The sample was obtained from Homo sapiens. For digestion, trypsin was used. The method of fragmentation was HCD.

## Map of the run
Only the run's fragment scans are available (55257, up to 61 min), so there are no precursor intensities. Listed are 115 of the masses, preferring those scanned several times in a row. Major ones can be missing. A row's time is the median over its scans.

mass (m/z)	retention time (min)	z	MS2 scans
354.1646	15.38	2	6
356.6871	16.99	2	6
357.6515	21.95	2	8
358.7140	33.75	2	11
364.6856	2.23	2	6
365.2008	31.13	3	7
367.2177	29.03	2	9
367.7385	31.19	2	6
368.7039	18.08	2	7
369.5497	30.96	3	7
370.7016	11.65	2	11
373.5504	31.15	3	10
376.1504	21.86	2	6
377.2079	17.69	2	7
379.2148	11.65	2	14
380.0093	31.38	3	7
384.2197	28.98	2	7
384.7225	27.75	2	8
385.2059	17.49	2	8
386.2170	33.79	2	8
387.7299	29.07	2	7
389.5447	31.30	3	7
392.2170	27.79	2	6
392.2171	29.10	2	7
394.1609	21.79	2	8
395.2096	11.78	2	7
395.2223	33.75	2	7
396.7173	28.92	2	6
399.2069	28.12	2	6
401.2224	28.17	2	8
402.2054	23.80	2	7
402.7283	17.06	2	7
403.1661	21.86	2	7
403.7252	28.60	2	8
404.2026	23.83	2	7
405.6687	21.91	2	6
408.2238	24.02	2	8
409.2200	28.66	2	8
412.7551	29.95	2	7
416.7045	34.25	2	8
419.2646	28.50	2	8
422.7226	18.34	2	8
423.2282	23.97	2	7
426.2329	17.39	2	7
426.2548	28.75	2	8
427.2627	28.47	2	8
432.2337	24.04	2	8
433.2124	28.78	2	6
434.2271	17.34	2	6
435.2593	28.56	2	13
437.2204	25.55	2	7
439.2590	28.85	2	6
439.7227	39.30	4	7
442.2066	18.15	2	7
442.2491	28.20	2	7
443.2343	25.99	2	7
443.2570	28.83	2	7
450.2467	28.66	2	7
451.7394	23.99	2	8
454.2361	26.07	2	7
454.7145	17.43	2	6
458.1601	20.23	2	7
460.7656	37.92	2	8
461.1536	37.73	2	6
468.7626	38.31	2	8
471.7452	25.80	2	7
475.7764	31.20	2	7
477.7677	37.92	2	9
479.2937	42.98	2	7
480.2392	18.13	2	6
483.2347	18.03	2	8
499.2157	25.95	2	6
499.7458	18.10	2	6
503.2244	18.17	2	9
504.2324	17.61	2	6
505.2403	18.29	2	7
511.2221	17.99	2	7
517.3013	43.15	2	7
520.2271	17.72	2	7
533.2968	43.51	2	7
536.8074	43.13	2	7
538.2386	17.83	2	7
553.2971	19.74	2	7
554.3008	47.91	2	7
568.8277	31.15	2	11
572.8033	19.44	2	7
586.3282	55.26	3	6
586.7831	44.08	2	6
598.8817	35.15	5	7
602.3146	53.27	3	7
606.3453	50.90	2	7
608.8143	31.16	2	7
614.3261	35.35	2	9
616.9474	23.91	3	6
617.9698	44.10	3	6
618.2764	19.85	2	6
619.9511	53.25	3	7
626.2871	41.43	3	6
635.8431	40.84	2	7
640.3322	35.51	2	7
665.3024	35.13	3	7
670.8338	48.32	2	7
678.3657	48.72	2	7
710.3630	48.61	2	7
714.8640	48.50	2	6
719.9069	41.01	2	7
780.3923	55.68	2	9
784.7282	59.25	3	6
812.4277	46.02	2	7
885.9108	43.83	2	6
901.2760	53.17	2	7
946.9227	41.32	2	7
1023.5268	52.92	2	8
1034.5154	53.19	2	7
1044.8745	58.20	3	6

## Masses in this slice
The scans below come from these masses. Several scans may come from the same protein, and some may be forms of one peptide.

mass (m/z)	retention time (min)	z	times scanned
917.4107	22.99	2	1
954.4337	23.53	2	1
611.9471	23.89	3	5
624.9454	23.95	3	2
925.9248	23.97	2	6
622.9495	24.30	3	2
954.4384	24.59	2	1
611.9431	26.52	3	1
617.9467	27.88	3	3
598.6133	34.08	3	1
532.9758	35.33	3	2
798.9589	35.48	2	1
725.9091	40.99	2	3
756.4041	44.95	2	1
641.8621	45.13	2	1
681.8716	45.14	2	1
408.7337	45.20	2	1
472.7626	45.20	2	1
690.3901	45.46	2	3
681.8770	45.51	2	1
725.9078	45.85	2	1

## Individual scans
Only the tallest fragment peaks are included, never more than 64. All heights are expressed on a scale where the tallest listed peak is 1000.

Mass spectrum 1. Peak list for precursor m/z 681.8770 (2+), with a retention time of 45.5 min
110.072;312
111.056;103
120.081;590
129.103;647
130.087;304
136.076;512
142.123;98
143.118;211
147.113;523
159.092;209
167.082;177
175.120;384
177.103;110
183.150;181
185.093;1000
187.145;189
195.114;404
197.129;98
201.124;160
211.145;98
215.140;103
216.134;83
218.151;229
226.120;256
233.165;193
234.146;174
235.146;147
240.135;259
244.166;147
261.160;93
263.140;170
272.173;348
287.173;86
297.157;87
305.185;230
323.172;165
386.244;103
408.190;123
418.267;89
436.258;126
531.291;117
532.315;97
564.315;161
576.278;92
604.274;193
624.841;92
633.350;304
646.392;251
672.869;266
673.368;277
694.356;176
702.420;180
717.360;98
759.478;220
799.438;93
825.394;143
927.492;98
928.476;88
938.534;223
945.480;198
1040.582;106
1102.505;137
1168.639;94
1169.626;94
Suggested sequence: PPQLQN[-17.0265]GLNLSAK
Confidence in the match: fairly confident
Ions assigned:
129.103: y1-H2O+
130.087: y1-NH3+
147.113: y1+
177.103: b2-H2O+
195.114: b2+
201.124: y2-NH3+
218.151: y2+
287.173: y3-H2O+
305.185: y3+
323.172: b3+
418.267: y4+
436.258: b4+
532.315: y5+
564.315: b5+
624.841: y12-NH3++
633.350: y12++
672.869: p-H2O++
673.368: p-NH3++
702.420: y7+
799.438: y8+
927.492: y9+
945.480: b9+
1040.582: y10+
1168.639: y11+

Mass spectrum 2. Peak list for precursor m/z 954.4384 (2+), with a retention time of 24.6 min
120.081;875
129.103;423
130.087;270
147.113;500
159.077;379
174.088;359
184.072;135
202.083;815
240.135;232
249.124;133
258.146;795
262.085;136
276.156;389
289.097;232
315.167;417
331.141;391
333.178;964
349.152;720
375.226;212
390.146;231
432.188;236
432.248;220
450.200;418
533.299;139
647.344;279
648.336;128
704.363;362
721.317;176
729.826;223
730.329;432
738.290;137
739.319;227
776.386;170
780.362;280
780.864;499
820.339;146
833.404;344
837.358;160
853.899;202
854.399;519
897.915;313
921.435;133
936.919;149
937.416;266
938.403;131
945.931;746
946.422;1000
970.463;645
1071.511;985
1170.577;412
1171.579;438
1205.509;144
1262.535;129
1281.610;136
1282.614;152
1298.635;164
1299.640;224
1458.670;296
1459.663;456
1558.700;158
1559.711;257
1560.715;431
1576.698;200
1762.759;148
Suggested sequence: NSFTC[+57.0215]QVTHEGNTVE[+57.0215]K
Confidence in the match: leaning
Ions assigned:
120.081: Imm-F
129.103: y1-H2O+
130.087: y1-NH3+
147.113: y1+
174.088: a2+
184.072: b2-H2O+
202.083: b2+
249.124: FT internal
262.085: TC[+57.0215] internal
289.097: C[+57.0215]Q internal
315.167: y2-H2O+
331.141: b3-H2O+
333.178: y2+
349.152: b3+
390.146: TC[+57.0215]Q internal
432.188: b4-H2O+
432.248: y3+
450.200: b4+
533.299: y4+
647.344: y5+
704.363: y6+
738.290: b6+
780.362: y13++
780.864: y13++ isotope
820.339: b7-NH3+
833.404: y7+
837.358: b7+
853.899: y14++
938.403: b8+
970.463: y8+
1071.511: y9+
1170.577: y10+
1171.579: y10+ isotope
1281.610: y11-NH3+
1282.614: y11-NH3+ isotope
1298.635: y11+
1299.640: y11+ isotope
1458.670: y12+
1459.663: y12+ isotope
1559.711: y13+
1560.715: y13+ isotope

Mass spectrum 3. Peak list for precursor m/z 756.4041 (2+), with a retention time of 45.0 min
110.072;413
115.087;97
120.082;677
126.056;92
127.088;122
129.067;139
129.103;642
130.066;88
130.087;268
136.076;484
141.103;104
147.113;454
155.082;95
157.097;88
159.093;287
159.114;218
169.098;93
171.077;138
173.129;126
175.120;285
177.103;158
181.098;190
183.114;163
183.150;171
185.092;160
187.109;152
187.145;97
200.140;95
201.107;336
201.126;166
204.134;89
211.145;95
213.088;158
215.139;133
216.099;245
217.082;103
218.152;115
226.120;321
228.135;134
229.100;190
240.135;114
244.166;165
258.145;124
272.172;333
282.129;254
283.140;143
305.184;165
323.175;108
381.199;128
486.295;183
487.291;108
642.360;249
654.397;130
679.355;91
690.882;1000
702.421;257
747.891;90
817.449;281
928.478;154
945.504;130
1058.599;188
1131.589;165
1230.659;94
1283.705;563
Against scan 1, this peptide measures about 149.05 Da heavier. The peaks in common include that scan's y1+, y2+, y3+ and y7+.
Suggested sequence: MPPQLQN[+0.9840]GLNLSAK
Confidence in the match: confident
Ions assigned:
129.103: y1-H2O+
130.087: y1-NH3+
147.113: y1+
200.140: y2-H2O+
201.107: a2+
201.126: y2-NH3+
218.152: y2+
229.100: b2+
305.184: y3+
323.175: PPQ internal
642.360: y12++
690.882: y13++
702.421: y7+
747.891: p-NH3++
817.449: y8+
928.478: y9-NH3+
945.504: y9+
1058.599: y10+
1283.705: y12+

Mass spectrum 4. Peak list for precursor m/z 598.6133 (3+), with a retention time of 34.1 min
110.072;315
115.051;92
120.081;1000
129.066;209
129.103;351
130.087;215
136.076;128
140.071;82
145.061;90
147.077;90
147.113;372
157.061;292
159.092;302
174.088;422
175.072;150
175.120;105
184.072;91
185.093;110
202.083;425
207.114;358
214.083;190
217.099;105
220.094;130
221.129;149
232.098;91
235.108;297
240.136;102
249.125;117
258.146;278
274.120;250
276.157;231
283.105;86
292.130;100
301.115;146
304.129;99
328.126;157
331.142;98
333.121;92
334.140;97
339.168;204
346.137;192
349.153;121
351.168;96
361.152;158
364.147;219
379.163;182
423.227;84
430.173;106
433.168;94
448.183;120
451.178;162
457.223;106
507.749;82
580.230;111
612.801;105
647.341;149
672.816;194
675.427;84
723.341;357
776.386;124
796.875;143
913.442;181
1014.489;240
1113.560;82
Suggested sequence: NSFTCQVTHEGNTVEK
Confidence in the match: confident
Ions assigned:
110.072: Imm-H
120.081: Imm-F
129.103: y1-H2O+
130.087: y1-NH3+
147.113: y1+
174.088: a2+
184.072: b2-H2O+
202.083: b2+
207.114: SF-CO internal
217.099: SF-H2O internal
221.129: FT-CO internal
235.108: SF internal
249.125: FT internal
258.146: y2-H2O+
276.157: y2+
283.105: EGN-H2O internal
301.115: EGN internal
331.142: b3-H2O+
349.153: b3+
457.223: y8++
507.749: y9++
612.801: y11-NH3++
647.341: y6+
672.816: y12++
723.341: y13++
776.386: y7+
796.875: y14++
913.442: y8+
1014.489: y9+
1113.560: y10+

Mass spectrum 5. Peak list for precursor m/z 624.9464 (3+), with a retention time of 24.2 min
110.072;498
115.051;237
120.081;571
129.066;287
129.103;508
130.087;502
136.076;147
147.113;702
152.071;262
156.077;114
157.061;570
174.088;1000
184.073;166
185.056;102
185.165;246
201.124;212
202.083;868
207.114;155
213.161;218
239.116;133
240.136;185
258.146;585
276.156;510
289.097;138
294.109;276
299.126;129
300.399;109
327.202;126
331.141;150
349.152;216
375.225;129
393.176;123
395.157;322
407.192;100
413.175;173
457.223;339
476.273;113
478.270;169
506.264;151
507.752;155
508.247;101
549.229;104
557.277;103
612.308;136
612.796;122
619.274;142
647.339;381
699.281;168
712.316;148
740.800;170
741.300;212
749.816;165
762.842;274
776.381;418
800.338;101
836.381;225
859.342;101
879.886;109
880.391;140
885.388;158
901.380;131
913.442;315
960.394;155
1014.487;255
Suggested sequence: unidentified

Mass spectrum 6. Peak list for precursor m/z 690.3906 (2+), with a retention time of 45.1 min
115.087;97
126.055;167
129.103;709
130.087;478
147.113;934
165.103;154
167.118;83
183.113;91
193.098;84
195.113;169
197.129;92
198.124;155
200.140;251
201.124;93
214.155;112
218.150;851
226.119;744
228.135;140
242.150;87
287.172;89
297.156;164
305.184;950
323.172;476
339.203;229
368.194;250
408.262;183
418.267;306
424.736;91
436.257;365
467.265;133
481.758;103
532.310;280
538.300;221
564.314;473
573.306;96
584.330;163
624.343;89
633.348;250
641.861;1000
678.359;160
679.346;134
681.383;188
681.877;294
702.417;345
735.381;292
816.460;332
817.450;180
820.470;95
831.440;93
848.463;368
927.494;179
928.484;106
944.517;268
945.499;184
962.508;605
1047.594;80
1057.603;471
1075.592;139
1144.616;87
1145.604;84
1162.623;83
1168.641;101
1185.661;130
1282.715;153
Against scan 1, this peptide measures about 17.03 Da heavier. The peaks in common include that scan's b4+, b5+, y1+, y2+, y3+, y4+, y5+ and y7+. Shifted by that mass: scan 1's b9+ to 962.508, y8+ to 816.460, y9+ to 944.517, y10+ to 1057.603, y11+ to 1185.661.
Suggested sequence: PPQLQNGLNLSAK
Confidence in the match: confident
Ions assigned:
129.103: y1-H2O+
130.087: y1-NH3+
147.113: y1+
167.118: a2+
195.113: b2+
198.124: PQ-CO internal
200.140: y2-H2O+
201.124: y2-NH3+
214.155: QL-CO internal
218.150: y2+
226.119: PQ internal
228.135: LN internal
242.150: QL internal
287.172: y3-H2O+
305.184: y3+
323.172: b3+
339.203: PQL internal
408.262: a4+
418.267: y4+
436.257: b4+
467.265: PQLQ internal
532.310: y5+
564.314: b5+
584.330: y11-H2O++
633.348: y12-NH3++
641.861: y12++
678.359: b6+
681.383: p-H2O++
681.877: p-NH3++
702.417: y7+
735.381: b7+
816.460: y8+
820.470: a8+
831.440: b8-NH3+
848.463: b8+
927.494: y9-NH3+
944.517: y9+
962.508: b9+
1047.594: a10+
1057.603: y10+
1075.592: b10+
1144.616: b11-H2O+
1145.604: b11-NH3+
1162.623: b11+
1168.641: y11-NH3+
1185.661: y11+
1282.715: y12+

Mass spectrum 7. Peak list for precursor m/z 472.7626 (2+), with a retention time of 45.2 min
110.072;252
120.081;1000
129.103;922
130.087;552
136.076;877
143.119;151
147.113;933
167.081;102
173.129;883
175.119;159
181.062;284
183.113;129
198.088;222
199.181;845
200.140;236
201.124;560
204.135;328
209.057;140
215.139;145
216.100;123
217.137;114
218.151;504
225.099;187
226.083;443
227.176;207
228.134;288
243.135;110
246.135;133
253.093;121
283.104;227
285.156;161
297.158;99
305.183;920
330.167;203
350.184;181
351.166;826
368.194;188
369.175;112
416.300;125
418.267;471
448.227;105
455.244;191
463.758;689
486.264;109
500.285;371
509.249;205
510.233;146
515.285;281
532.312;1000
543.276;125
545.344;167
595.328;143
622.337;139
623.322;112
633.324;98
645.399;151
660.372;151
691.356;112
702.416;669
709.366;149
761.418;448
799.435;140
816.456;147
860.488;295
Compared with scan 6, this peptide measures about 435.26 Da lighter. Shared peaks include scan 6's y1+, y2+, y3+, y4+, y5+, y7+ and y8+.
Suggested sequence: QNGLNLSAK
Confidence in the match: confident
Ions assigned:
129.103: y1-H2O+
130.087: y1-NH3+
147.113: y1+
200.140: y2-H2O+
201.124: y2-NH3+
218.151: y2+
225.099: b2-H2O+
226.083: b2-NH3+
228.134: LN internal
283.104: b3-NH3+
285.156: NGL internal
305.183: y3+
418.267: y4+
463.758: p-H2O++
509.249: b5-H2O+
510.233: b5-NH3+
515.285: y5-NH3+
532.312: y5+
622.337: b6-H2O+
623.322: b6-NH3+
645.399: y6+
702.416: y7+
709.366: b7-H2O+
799.435: y8-NH3+
816.456: y8+

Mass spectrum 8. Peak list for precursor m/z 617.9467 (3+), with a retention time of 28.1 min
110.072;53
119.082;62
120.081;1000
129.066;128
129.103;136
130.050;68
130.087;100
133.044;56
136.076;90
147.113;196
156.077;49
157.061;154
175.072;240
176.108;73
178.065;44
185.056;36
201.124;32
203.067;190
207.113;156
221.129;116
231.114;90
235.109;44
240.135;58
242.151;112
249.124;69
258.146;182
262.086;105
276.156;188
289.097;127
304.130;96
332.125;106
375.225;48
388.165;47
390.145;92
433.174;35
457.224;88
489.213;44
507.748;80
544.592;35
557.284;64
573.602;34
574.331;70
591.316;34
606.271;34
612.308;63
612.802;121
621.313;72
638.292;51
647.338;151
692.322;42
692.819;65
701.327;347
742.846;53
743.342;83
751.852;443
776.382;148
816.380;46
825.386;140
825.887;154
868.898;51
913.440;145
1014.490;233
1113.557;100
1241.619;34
Against scan 4, the neutral mass is about 58.00 Da heavier. The peaks in common include scan 4's y2+, y6+, y7+, y8+, y8++, y9+, y9++ and y10+.
Suggested sequence: N[+0.9840]SFTC[+57.0215]QVTHEGNTVEK
Confidence in the match: confident
Ions assigned:
110.072: Imm-H
120.081: Imm-F
129.103: y1-H2O+
130.087: y1-NH3+
133.044: Imm-C(cam)
147.113: y1+
175.072: a2+
185.056: b2-H2O+
201.124: VT internal
203.067: b2+
207.113: SF-CO internal
221.129: FT-CO internal
231.114: FT-H2O internal
235.109: SF internal
249.124: FT internal
258.146: y2-H2O+
262.086: TC[+57.0215] internal
276.156: y2+
289.097: C[+57.0215]Q internal
332.125: b3-H2O+
375.225: y3+
388.165: C[+57.0215]QV internal
390.145: TC[+57.0215]Q internal
433.174: b4-H2O+
457.224: y8++
489.213: TC[+57.0215]QV internal
507.748: y9++
557.284: y10++
612.308: y11-H2O++
612.802: y11-NH3++
621.313: y11++
647.338: y6+
692.322: y12-H2O++
692.819: y12-NH3++
701.327: y12++
742.846: y13-H2O++
743.342: y13-NH3++
751.852: y13++
776.382: y7+
816.380: y14-H2O++
825.386: y14++
825.887: y14++ isotope
868.898: y15++
913.440: y8+
1014.490: y9+
1113.557: y10+
1241.619: y11+

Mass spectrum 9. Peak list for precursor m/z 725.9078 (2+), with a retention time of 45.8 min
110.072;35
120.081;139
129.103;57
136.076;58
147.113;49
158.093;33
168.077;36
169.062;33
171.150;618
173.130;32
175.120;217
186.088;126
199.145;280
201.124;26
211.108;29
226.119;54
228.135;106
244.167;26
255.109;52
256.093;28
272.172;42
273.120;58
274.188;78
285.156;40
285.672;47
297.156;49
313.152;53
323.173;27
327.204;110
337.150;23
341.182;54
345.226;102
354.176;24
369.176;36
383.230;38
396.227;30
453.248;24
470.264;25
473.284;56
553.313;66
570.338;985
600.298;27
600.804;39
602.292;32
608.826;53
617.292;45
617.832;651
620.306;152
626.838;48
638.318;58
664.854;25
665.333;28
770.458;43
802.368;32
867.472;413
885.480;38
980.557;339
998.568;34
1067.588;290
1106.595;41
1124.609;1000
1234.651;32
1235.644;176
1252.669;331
Suggested sequence: unassigned

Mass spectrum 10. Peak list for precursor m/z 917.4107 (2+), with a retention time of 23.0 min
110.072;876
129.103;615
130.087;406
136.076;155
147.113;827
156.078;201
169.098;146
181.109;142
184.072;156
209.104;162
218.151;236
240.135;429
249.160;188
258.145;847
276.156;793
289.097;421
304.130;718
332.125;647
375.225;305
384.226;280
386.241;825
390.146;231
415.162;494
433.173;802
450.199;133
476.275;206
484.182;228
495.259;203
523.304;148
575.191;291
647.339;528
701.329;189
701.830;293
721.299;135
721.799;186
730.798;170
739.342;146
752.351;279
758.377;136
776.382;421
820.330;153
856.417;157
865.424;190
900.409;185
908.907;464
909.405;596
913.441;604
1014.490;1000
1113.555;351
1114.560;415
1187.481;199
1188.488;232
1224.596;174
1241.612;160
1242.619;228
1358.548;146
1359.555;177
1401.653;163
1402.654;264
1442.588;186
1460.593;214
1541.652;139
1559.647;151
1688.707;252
Relative to scan 4, this peptide measures about 39.99 Da heavier. Recurring here: that scan's y1+, y2+, y6+, y7+, y8+, y9+ and y10+.
Suggested sequence: N[-17.0265]SFTC[+57.0215]QVTHEGNTVEK
Confidence in the match: tentative
Ions assigned:
110.072: Imm-H
129.103: y1-H2O+
130.087: y1-NH3+
147.113: y1+
258.145: y2-H2O+
276.156: y2+
289.097: C[+57.0215]Q internal
304.130: a3+
332.125: b3+
375.225: y3+
390.146: TC[+57.0215]Q internal
415.162: b4-H2O+
433.173: b4+
476.275: y4+
575.191: b5-H2O+
647.339: y6+
701.329: y12++
701.830: y12++ isotope
721.299: b13-H2O++
721.799: b13-H2O++ isotope
758.377: y7-H2O+
776.382: y7+
820.330: b7+
913.441: y8+
1014.490: y9+
1113.555: y10+
1114.560: y10+ isotope
1187.481: b10+
1188.488: b10+ isotope
1224.596: y11-NH3+
1241.612: y11+
1242.619: y11+ isotope
1358.548: b12+
1359.555: b12+ isotope
1401.653: y12+
1402.654: y12+ isotope
1541.652: b14-NH3+

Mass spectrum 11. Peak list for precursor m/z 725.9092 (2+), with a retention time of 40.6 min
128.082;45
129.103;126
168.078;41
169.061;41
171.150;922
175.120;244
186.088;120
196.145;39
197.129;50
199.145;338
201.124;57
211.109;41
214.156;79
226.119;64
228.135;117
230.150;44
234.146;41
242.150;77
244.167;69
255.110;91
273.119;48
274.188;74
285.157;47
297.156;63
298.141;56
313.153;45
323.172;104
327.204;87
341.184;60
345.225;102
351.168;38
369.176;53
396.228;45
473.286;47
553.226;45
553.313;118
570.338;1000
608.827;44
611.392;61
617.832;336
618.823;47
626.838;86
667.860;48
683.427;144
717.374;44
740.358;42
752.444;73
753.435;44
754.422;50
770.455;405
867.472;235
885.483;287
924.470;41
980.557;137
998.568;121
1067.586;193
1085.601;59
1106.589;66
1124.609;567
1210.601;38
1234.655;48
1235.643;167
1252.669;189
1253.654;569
Suggested sequence: VVQGS[-18.0106]LDSLPQAVR
Confidence in the match: leaning
Competing matches: VVQGSLD[-18.0106]SLPQAVR (doubtful)
Ions assigned under the best match:
171.150: a2+
175.120: y1+
186.088: QG internal
199.145: b2+
201.124: SL internal
226.119: PQ internal
228.135: VQ internal
255.110: QGS[-18.0106] internal
274.188: y2+
285.157: VQG internal
297.156: PQA internal
298.141: S[-18.0106]LD internal
327.204: b3+
345.225: y3+
396.228: PQAV internal
473.286: y4+
553.313: y5-NH3+
570.338: y5+
617.832: y12-H2O++
626.838: y12++
667.860: y13-NH3++
683.427: y6+
752.444: y7-H2O+
753.435: y7-NH3+
770.455: y7+
867.472: y8-H2O+
885.483: y8+
980.557: y9-H2O+
998.568: y9+
1067.586: y10+
1106.589: b11+
1124.609: y11+
1234.655: y12-H2O+
1235.643: y12-NH3+
1252.669: y12+

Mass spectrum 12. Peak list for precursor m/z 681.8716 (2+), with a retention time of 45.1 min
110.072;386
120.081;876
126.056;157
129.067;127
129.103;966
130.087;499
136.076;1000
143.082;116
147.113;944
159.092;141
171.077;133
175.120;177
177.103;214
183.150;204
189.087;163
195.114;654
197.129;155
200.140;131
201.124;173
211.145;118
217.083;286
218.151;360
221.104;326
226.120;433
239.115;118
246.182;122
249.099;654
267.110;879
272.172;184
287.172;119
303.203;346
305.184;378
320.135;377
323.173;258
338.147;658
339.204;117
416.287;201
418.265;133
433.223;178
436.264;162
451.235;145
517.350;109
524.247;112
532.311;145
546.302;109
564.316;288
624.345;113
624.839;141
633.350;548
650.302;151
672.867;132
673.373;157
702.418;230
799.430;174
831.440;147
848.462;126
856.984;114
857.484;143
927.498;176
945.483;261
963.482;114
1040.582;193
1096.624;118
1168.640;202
Same precursor as scan 1 and at about the same time. Recurring here: scan 1's y4+, y5+, y7+, y8+, y9+, y10+, y11+ and y12++.
Suggested sequence: PPQLQN[-17.0265]GLNLSAK
Confidence in the match: leaning
Ions assigned:
129.103: y1-H2O+
130.087: y1-NH3+
147.113: y1+
177.103: b2-H2O+
195.114: b2+
200.140: y2-H2O+
201.124: y2-NH3+
218.151: y2+
287.172: y3-H2O+
305.184: y3+
323.173: b3+
339.204: PQL internal
418.265: y4+
532.311: y5+
546.302: b5-H2O+
564.316: b5+
624.345: y12-H2O++
624.839: y12-NH3++
633.350: y12++
672.867: p-H2O++
673.373: p-H2O++ isotope
702.418: y7+
799.430: y8+
831.440: b8+
927.498: y9+
945.483: b9+
1040.582: y10+
1168.640: y11+

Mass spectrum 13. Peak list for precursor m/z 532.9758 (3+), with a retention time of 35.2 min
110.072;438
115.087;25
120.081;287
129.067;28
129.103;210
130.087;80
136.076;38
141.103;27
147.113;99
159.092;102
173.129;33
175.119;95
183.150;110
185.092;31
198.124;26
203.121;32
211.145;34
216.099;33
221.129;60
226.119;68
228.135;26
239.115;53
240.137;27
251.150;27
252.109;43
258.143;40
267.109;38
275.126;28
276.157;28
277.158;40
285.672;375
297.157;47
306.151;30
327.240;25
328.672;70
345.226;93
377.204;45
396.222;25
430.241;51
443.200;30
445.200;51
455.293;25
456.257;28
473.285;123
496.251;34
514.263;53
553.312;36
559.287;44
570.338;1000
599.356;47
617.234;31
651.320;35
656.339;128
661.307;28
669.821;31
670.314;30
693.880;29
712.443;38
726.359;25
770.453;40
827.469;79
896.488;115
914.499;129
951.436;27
Suggested sequence: KVVQGSLDSLPQAVR
Confidence in the match: confident
Ions assigned:
175.119: y1+
198.124: PQ-CO internal
211.145: b2-NH3+
226.119: PQ internal
228.135: VQ internal
277.158: y5-NH3++
285.672: y5++
297.157: PQA internal
327.240: b3+
345.226: y3+
456.257: y4-NH3+
473.285: y4+
553.312: y5-NH3+
570.338: y5+
599.356: b6+
712.443: b7+
770.453: y7+
827.469: b8+
896.488: b9-H2O+
914.499: b9+

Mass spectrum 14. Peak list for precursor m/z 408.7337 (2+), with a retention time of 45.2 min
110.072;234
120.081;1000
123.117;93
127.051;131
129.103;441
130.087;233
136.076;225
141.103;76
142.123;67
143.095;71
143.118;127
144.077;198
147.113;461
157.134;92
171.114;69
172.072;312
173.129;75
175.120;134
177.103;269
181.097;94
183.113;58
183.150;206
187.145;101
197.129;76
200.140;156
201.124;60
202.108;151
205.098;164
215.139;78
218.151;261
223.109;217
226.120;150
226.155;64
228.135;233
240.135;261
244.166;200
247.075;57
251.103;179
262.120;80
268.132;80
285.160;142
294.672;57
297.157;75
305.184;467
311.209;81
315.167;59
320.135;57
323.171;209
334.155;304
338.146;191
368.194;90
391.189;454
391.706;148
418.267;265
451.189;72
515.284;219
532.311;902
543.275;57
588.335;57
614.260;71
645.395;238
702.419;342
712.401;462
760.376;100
Against scan 7, the neutral mass is about 128.06 Da lighter. Recurring here: that scan's y1+, y2+, y3+, y4+, y5+, y6+ and y7+.
Suggested sequence: NGLNLSAK
Confidence in the match: confident
Ions assigned:
129.103: y1-H2O+
130.087: y1-NH3+
144.077: a2+
147.113: y1+
172.072: b2+
200.140: y2-H2O+
201.124: y2-NH3+
218.151: y2+
268.132: b3-NH3+
285.160: b3+
297.157: NLS-H2O internal
305.184: y3+
315.167: NLS internal
418.267: y4+
515.284: y5-NH3+
532.311: y5+
645.395: y6+
702.419: y7+

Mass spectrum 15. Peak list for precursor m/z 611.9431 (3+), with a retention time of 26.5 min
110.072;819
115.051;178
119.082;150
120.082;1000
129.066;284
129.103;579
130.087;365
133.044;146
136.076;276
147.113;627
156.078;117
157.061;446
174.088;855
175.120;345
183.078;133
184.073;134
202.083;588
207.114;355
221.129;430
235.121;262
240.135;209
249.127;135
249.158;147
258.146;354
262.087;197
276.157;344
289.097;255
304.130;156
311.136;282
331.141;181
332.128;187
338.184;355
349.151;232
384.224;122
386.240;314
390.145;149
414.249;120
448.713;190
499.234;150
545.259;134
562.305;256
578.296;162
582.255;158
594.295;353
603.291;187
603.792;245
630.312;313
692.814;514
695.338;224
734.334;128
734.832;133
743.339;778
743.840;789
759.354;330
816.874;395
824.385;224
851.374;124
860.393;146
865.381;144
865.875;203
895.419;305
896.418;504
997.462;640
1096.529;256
Against scan 4, the neutral mass is about 39.99 Da heavier. Shared peaks include scan 4's b2+, b3+, y1+ and y2+. Moved by the same mass, divided by the ion's charge: that scan's y12++ to 692.814, y13++ to 743.339, y14++ to 816.874.
Suggested sequence: NSFTC[+57.0215]QVTHEGN[-17.0265]TVEK
Confidence in the match: leaning
Ions assigned:
110.072: Imm-H
120.082: Imm-F
129.103: y1-H2O+
130.087: y1-NH3+
133.044: Imm-C(cam)
147.113: y1+
174.088: a2+
184.073: b2-H2O+
202.083: b2+
221.129: FT-CO internal
249.127: FT internal
258.146: y2-H2O+
262.087: TC[+57.0215] internal
276.157: y2+
289.097: C[+57.0215]Q internal
331.141: b3-H2O+
332.128: b3-NH3+
338.184: VTH internal
349.151: b3+
390.145: TC[+57.0215]Q internal
448.713: y8++
499.234: y9++
603.792: y11-H2O++
630.312: y6+
692.814: y12++
734.334: y13-H2O++
734.832: y13-NH3++
743.339: y13++
743.840: y13++ isotope
759.354: y7+
816.874: y14++
860.393: y15++
896.418: y8+
997.462: y9+
1096.529: y10+

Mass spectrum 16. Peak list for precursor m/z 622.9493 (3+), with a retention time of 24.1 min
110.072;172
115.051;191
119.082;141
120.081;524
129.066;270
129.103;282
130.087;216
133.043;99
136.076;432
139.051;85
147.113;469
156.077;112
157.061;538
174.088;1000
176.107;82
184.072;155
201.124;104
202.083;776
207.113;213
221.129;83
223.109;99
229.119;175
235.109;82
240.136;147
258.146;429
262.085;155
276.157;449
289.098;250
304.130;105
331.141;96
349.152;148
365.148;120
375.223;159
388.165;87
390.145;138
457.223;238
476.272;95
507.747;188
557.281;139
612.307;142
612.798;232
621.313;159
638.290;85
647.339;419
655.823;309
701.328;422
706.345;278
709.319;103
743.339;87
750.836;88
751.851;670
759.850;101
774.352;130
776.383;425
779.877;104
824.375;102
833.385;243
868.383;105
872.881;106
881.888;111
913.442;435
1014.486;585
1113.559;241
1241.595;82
Suggested sequence: unidentified

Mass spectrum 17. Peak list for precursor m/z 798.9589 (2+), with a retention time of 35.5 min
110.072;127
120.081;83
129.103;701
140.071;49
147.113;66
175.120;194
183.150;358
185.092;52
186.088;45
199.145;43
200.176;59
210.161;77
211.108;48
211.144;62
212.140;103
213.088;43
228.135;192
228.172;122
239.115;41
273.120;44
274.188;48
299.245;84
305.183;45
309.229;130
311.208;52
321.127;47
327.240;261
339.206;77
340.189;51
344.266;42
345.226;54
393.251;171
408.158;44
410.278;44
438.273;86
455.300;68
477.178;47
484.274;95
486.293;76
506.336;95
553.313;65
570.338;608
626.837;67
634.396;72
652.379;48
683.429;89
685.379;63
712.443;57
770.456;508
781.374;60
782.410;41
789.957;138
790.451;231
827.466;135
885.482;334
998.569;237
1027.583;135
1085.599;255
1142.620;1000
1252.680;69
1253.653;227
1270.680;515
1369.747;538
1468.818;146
Same neutral mass as scan 13, at another charge and at about the same time. Shared peaks include scan 13's b3+, b7+, b8+, y1+, y3+, y5+ and y7+.
Suggested sequence: KVVQGSLDSLPQAVR
Confidence in the match: confident
Ions assigned:
175.120: y1+
186.088: QG internal
199.145: VV internal
200.176: a2+
210.161: b2-H2O+
211.144: b2-NH3+
228.135: VQ internal
228.172: b2+
273.120: QGS internal
274.188: y2+
299.245: a3+
309.229: b3-H2O+
327.240: b3+
339.206: LPQ internal
345.226: y3+
438.273: b4-NH3+
455.300: b4+
553.313: y5-NH3+
570.338: y5+
683.429: y6+
685.379: y13++
712.443: b7+
770.456: y7+
789.957: p-H2O++
790.451: p-NH3++
827.466: b8+
885.482: y8+
998.569: y9+
1027.583: b10+
1085.599: y10+
1142.620: y11+
1253.653: y12-NH3+
1270.680: y12+
1369.747: y13+
1468.818: y14+

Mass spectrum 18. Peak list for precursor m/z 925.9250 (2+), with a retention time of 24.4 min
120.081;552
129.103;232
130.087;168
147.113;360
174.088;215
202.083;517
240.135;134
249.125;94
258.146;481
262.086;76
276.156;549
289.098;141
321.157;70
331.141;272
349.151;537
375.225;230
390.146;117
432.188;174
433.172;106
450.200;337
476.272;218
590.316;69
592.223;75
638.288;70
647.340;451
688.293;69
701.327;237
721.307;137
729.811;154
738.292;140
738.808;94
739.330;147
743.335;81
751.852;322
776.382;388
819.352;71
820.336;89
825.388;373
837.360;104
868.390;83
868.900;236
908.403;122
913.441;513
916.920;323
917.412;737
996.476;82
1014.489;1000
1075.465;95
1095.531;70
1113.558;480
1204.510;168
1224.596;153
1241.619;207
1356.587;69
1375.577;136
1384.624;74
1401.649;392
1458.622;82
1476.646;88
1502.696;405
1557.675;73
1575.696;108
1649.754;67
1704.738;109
Compared with scan 4, this peptide measures about 57.02 Da heavier. Shared peaks include that scan's b3+, y1+, y2+, y6+, y7+, y8+, y9+ and y10+. Moved by the same mass, divided by the ion's charge: scan 4's y12++ to 701.327, y13++ to 751.852, y14++ to 825.388.
Suggested sequence: NSFTC[+57.0215]QVTHEGNTVEK
Confidence in the match: confident
Ions assigned:
120.081: Imm-F
129.103: y1-H2O+
130.087: y1-NH3+
147.113: y1+
174.088: a2+
202.083: b2+
249.125: FT internal
258.146: y2-H2O+
262.086: TC[+57.0215] internal
276.156: y2+
289.098: C[+57.0215]Q internal
321.157: a3+
331.141: b3-H2O+
349.151: b3+
375.225: y3+
390.146: TC[+57.0215]Q internal
432.188: b4-H2O+
433.172: b4-NH3+
450.200: b4+
476.272: y4+
590.316: y5+
592.223: b5-H2O+
647.340: y6+
688.293: b12++
701.327: y12++
729.811: b13-H2O++
738.292: b6+
738.808: b13++
743.335: y13-NH3++
751.852: y13++
776.382: y7+
819.352: b7-H2O+
820.336: b7-NH3+
825.388: y14++
837.360: b7+
868.900: y15++
913.441: y8+
916.920: p-H2O++
917.412: p-NH3++
996.476: y9-H2O+
1014.489: y9+
1075.465: b9+
1113.558: y10+
1204.510: b10+
1224.596: y11-NH3+
1241.619: y11+
1375.577: b12+
1384.624: y12-NH3+
1401.649: y12+
1458.622: b13-H2O+
1502.696: y13+
1557.675: b14-H2O+
1575.696: b14+
1649.754: y14+
1704.738: b15+

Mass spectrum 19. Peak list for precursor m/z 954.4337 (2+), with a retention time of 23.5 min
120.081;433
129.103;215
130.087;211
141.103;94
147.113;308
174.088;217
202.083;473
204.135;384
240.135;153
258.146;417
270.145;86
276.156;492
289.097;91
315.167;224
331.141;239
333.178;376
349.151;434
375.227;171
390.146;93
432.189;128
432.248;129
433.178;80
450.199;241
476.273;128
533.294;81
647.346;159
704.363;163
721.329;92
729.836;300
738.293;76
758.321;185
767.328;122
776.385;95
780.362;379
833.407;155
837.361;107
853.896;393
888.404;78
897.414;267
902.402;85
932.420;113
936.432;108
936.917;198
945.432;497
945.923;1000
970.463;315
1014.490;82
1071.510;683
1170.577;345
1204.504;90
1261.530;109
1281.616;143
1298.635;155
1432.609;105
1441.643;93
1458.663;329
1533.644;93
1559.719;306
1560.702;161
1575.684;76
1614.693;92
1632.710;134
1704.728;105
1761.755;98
Suggested sequence: unknown

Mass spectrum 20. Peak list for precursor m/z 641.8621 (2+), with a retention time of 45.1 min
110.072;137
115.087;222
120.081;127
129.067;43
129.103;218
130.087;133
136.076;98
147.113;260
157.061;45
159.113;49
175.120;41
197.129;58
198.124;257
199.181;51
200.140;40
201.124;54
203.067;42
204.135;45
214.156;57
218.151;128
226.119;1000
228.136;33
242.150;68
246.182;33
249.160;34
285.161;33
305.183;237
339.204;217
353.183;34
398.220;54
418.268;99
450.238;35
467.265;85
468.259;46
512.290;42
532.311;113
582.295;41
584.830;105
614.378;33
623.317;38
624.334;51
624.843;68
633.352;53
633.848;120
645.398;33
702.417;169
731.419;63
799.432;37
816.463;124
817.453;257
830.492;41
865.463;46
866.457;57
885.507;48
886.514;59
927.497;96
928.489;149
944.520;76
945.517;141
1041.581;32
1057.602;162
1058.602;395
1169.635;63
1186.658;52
Relative to scan 6, the neutral mass is about 97.06 Da lighter. Shared peaks include scan 6's y2+, y3+, y4+, y5+, y7+, y8+, y9+ and y10+. Moved by the same mass: that scan's b3+ to 226.119 (b2+ here), b4+ to 339.204 (b3+ here), b5+ to 467.265 (b4+ here), b9+ to 865.463 (b8+ here).
Suggested sequence: PQLQNGLNLSAK
Confidence in the match: confident
Ions assigned:
129.103: y1-H2O+
130.087: y1-NH3+
147.113: y1+
198.124: a2+
200.140: y2-H2O+
201.124: y2-NH3+
214.156: QL-CO internal
218.151: y2+
226.119: b2+
228.136: LN internal
242.150: QL internal
305.183: y3+
339.204: b3+
418.268: y4+
450.238: b4-NH3+
467.265: b4+
532.311: y5+
633.352: p-NH3++
645.398: y6+
702.417: y7+
799.432: y8-NH3+
816.463: y8+
865.463: b8+
927.497: y9-NH3+
944.520: y9+
1057.602: y10+

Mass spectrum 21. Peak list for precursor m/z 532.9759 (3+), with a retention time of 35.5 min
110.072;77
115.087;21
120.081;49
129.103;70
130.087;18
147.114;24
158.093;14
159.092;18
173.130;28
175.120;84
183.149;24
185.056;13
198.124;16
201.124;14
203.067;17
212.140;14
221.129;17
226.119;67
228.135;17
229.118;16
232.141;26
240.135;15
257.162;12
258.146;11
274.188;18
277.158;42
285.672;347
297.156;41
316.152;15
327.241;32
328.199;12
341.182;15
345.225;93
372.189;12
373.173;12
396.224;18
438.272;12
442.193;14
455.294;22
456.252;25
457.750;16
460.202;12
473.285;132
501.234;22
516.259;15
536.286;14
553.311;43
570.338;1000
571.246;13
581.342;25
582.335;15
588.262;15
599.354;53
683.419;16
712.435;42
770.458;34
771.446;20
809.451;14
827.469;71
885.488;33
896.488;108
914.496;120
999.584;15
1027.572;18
Same precursor as scan 13 and at about the same time. The peaks in common include scan 13's b8+, b9+, y1+, y3+, y4+, y5+, y5++ and y7+.
Suggested sequence: KVVQGSLDSLPQAVR
Confidence in the match: confident
Ions assigned:
158.093: y1-NH3+
173.130: SL-CO internal
175.120: y1+
185.056: DS-H2O internal
198.124: PQ-CO internal
201.124: SL internal
203.067: DS internal
226.119: PQ internal
228.135: VQ internal
229.118: LD internal
240.135: GSL-H2O internal
257.162: y2-NH3+
258.146: GSL internal
274.188: y2+
277.158: y5-NH3++
285.672: y5++
297.156: PQA internal
316.152: SLD internal
327.241: b3+
328.199: y3-NH3+
345.225: y3+
372.189: VQGS internal
373.173: GSLD internal
396.224: PQAV internal
438.272: b4-NH3+
455.294: b4+
456.252: y4-NH3+
457.750: b9++
473.285: y4+
553.311: y5-NH3+
570.338: y5+
581.342: b6-H2O+
599.354: b6+
683.419: y6+
712.435: b7+
770.458: y7+
809.451: b8-H2O+
827.469: b8+
885.488: y8+
896.488: b9-H2O+
914.496: b9+
999.584: a10+
1027.572: b10+

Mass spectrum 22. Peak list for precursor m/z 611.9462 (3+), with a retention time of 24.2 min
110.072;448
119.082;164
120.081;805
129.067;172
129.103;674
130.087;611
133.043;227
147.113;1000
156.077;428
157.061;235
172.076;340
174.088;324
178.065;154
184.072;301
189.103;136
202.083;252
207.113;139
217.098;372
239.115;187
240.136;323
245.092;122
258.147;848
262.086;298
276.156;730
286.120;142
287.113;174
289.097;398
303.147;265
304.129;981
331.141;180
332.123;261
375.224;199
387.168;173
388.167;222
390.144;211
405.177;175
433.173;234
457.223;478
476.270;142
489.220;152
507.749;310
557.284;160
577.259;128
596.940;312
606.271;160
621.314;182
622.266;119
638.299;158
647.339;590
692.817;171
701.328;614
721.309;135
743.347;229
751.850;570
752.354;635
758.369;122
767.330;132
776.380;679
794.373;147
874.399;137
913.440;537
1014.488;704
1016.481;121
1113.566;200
Suggested sequence: none found

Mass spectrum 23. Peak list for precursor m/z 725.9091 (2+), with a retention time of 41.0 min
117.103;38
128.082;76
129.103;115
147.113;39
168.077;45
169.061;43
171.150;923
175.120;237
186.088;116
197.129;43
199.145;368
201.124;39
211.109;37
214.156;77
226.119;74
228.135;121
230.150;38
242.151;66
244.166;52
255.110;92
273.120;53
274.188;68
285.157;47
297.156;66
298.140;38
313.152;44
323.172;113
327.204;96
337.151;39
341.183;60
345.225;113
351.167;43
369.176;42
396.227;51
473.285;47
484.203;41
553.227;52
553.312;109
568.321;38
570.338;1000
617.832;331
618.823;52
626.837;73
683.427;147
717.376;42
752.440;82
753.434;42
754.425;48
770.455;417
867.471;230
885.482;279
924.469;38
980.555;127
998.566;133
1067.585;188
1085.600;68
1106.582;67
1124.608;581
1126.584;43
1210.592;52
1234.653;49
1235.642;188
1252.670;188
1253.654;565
Relative to scan 17, the neutral mass is about 146.10 Da lighter. Recurring here: scan 17's y1+, y2+, y3+, y5+, y6+, y7+, y8+ and y9+.
Suggested sequence: VVQGS[-18.0106]LDSLPQAVR
Confidence in the match: leaning
Competing matches: VVQGSLD[-18.0106]SLPQAVR (doubtful)
Ions assigned under the best match:
171.150: a2+
175.120: y1+
186.088: QG internal
199.145: b2+
201.124: SL internal
226.119: PQ internal
228.135: VQ internal
255.110: QGS[-18.0106] internal
274.188: y2+
285.157: VQG internal
297.156: PQA internal
298.140: S[-18.0106]LD internal
327.204: b3+
345.225: y3+
396.227: PQAV internal
473.285: y4+
553.312: y5-NH3+
570.338: y5+
617.832: y12-H2O++
626.837: y12++
683.427: y6+
752.440: y7-H2O+
753.434: y7-NH3+
770.455: y7+
867.471: y8-H2O+
885.482: y8+
980.555: y9-H2O+
998.566: y9+
1067.585: y10+
1106.582: b11+
1124.608: y11+
1234.653: y12-H2O+
1235.642: y12-NH3+
1252.670: y12+

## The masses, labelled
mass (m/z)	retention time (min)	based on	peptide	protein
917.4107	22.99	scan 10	N[-17.0265]SFTC[+57.0215]QVTHEGNTVEK (uncertain)	-
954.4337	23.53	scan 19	unassigned	-
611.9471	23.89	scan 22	unassigned	-
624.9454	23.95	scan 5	unassigned	-
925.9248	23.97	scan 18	NSFTC[+57.0215]QVTHEGNTVEK	-
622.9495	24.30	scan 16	unassigned	-
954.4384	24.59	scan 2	NSFTC[+57.0215]QVTHEGNTVE[+57.0215]K (uncertain)	-
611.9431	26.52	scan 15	NSFTC[+57.0215]QVTHEGN[-17.0265]TVEK (uncertain)	-
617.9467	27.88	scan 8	N[+0.9840]SFTC[+57.0215]QVTHEGNTVEK	-
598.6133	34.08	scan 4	NSFTCQVTHEGNTVEK	-
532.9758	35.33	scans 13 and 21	KVVQGSLDSLPQAVR	PCK1
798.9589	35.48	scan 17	KVVQGSLDSLPQAVR	PCK1
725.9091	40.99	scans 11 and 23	VVQGS[-18.0106]LDSLPQAVR (site uncertain)	PCK1
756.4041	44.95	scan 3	MPPQLQN[+0.9840]GLNLSAK	PCK1
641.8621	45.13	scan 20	PQLQNGLNLSAK	PCK1
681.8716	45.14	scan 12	PPQLQN[-17.0265]GLNLSAK (uncertain)	PCK1, if the peptide is right
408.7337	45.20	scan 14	NGLNLSAK	PCK1
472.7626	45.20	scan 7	QNGLNLSAK	PCK1
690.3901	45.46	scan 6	PPQLQNGLNLSAK	PCK1
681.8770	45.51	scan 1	PPQLQN[-17.0265]GLNLSAK	PCK1
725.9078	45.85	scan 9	unassigned	-

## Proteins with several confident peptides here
- Scans 1, 3, 6, 7, 11, 13, 14, 17, 20, 21 and 23: 7 peptides of Phosphoenolpyruvate carboxykinase, cytosolic [GTP] (PCK1, P35558). These scans cover residues 1-28 of its 622 residues. Scan 12 may belong here too.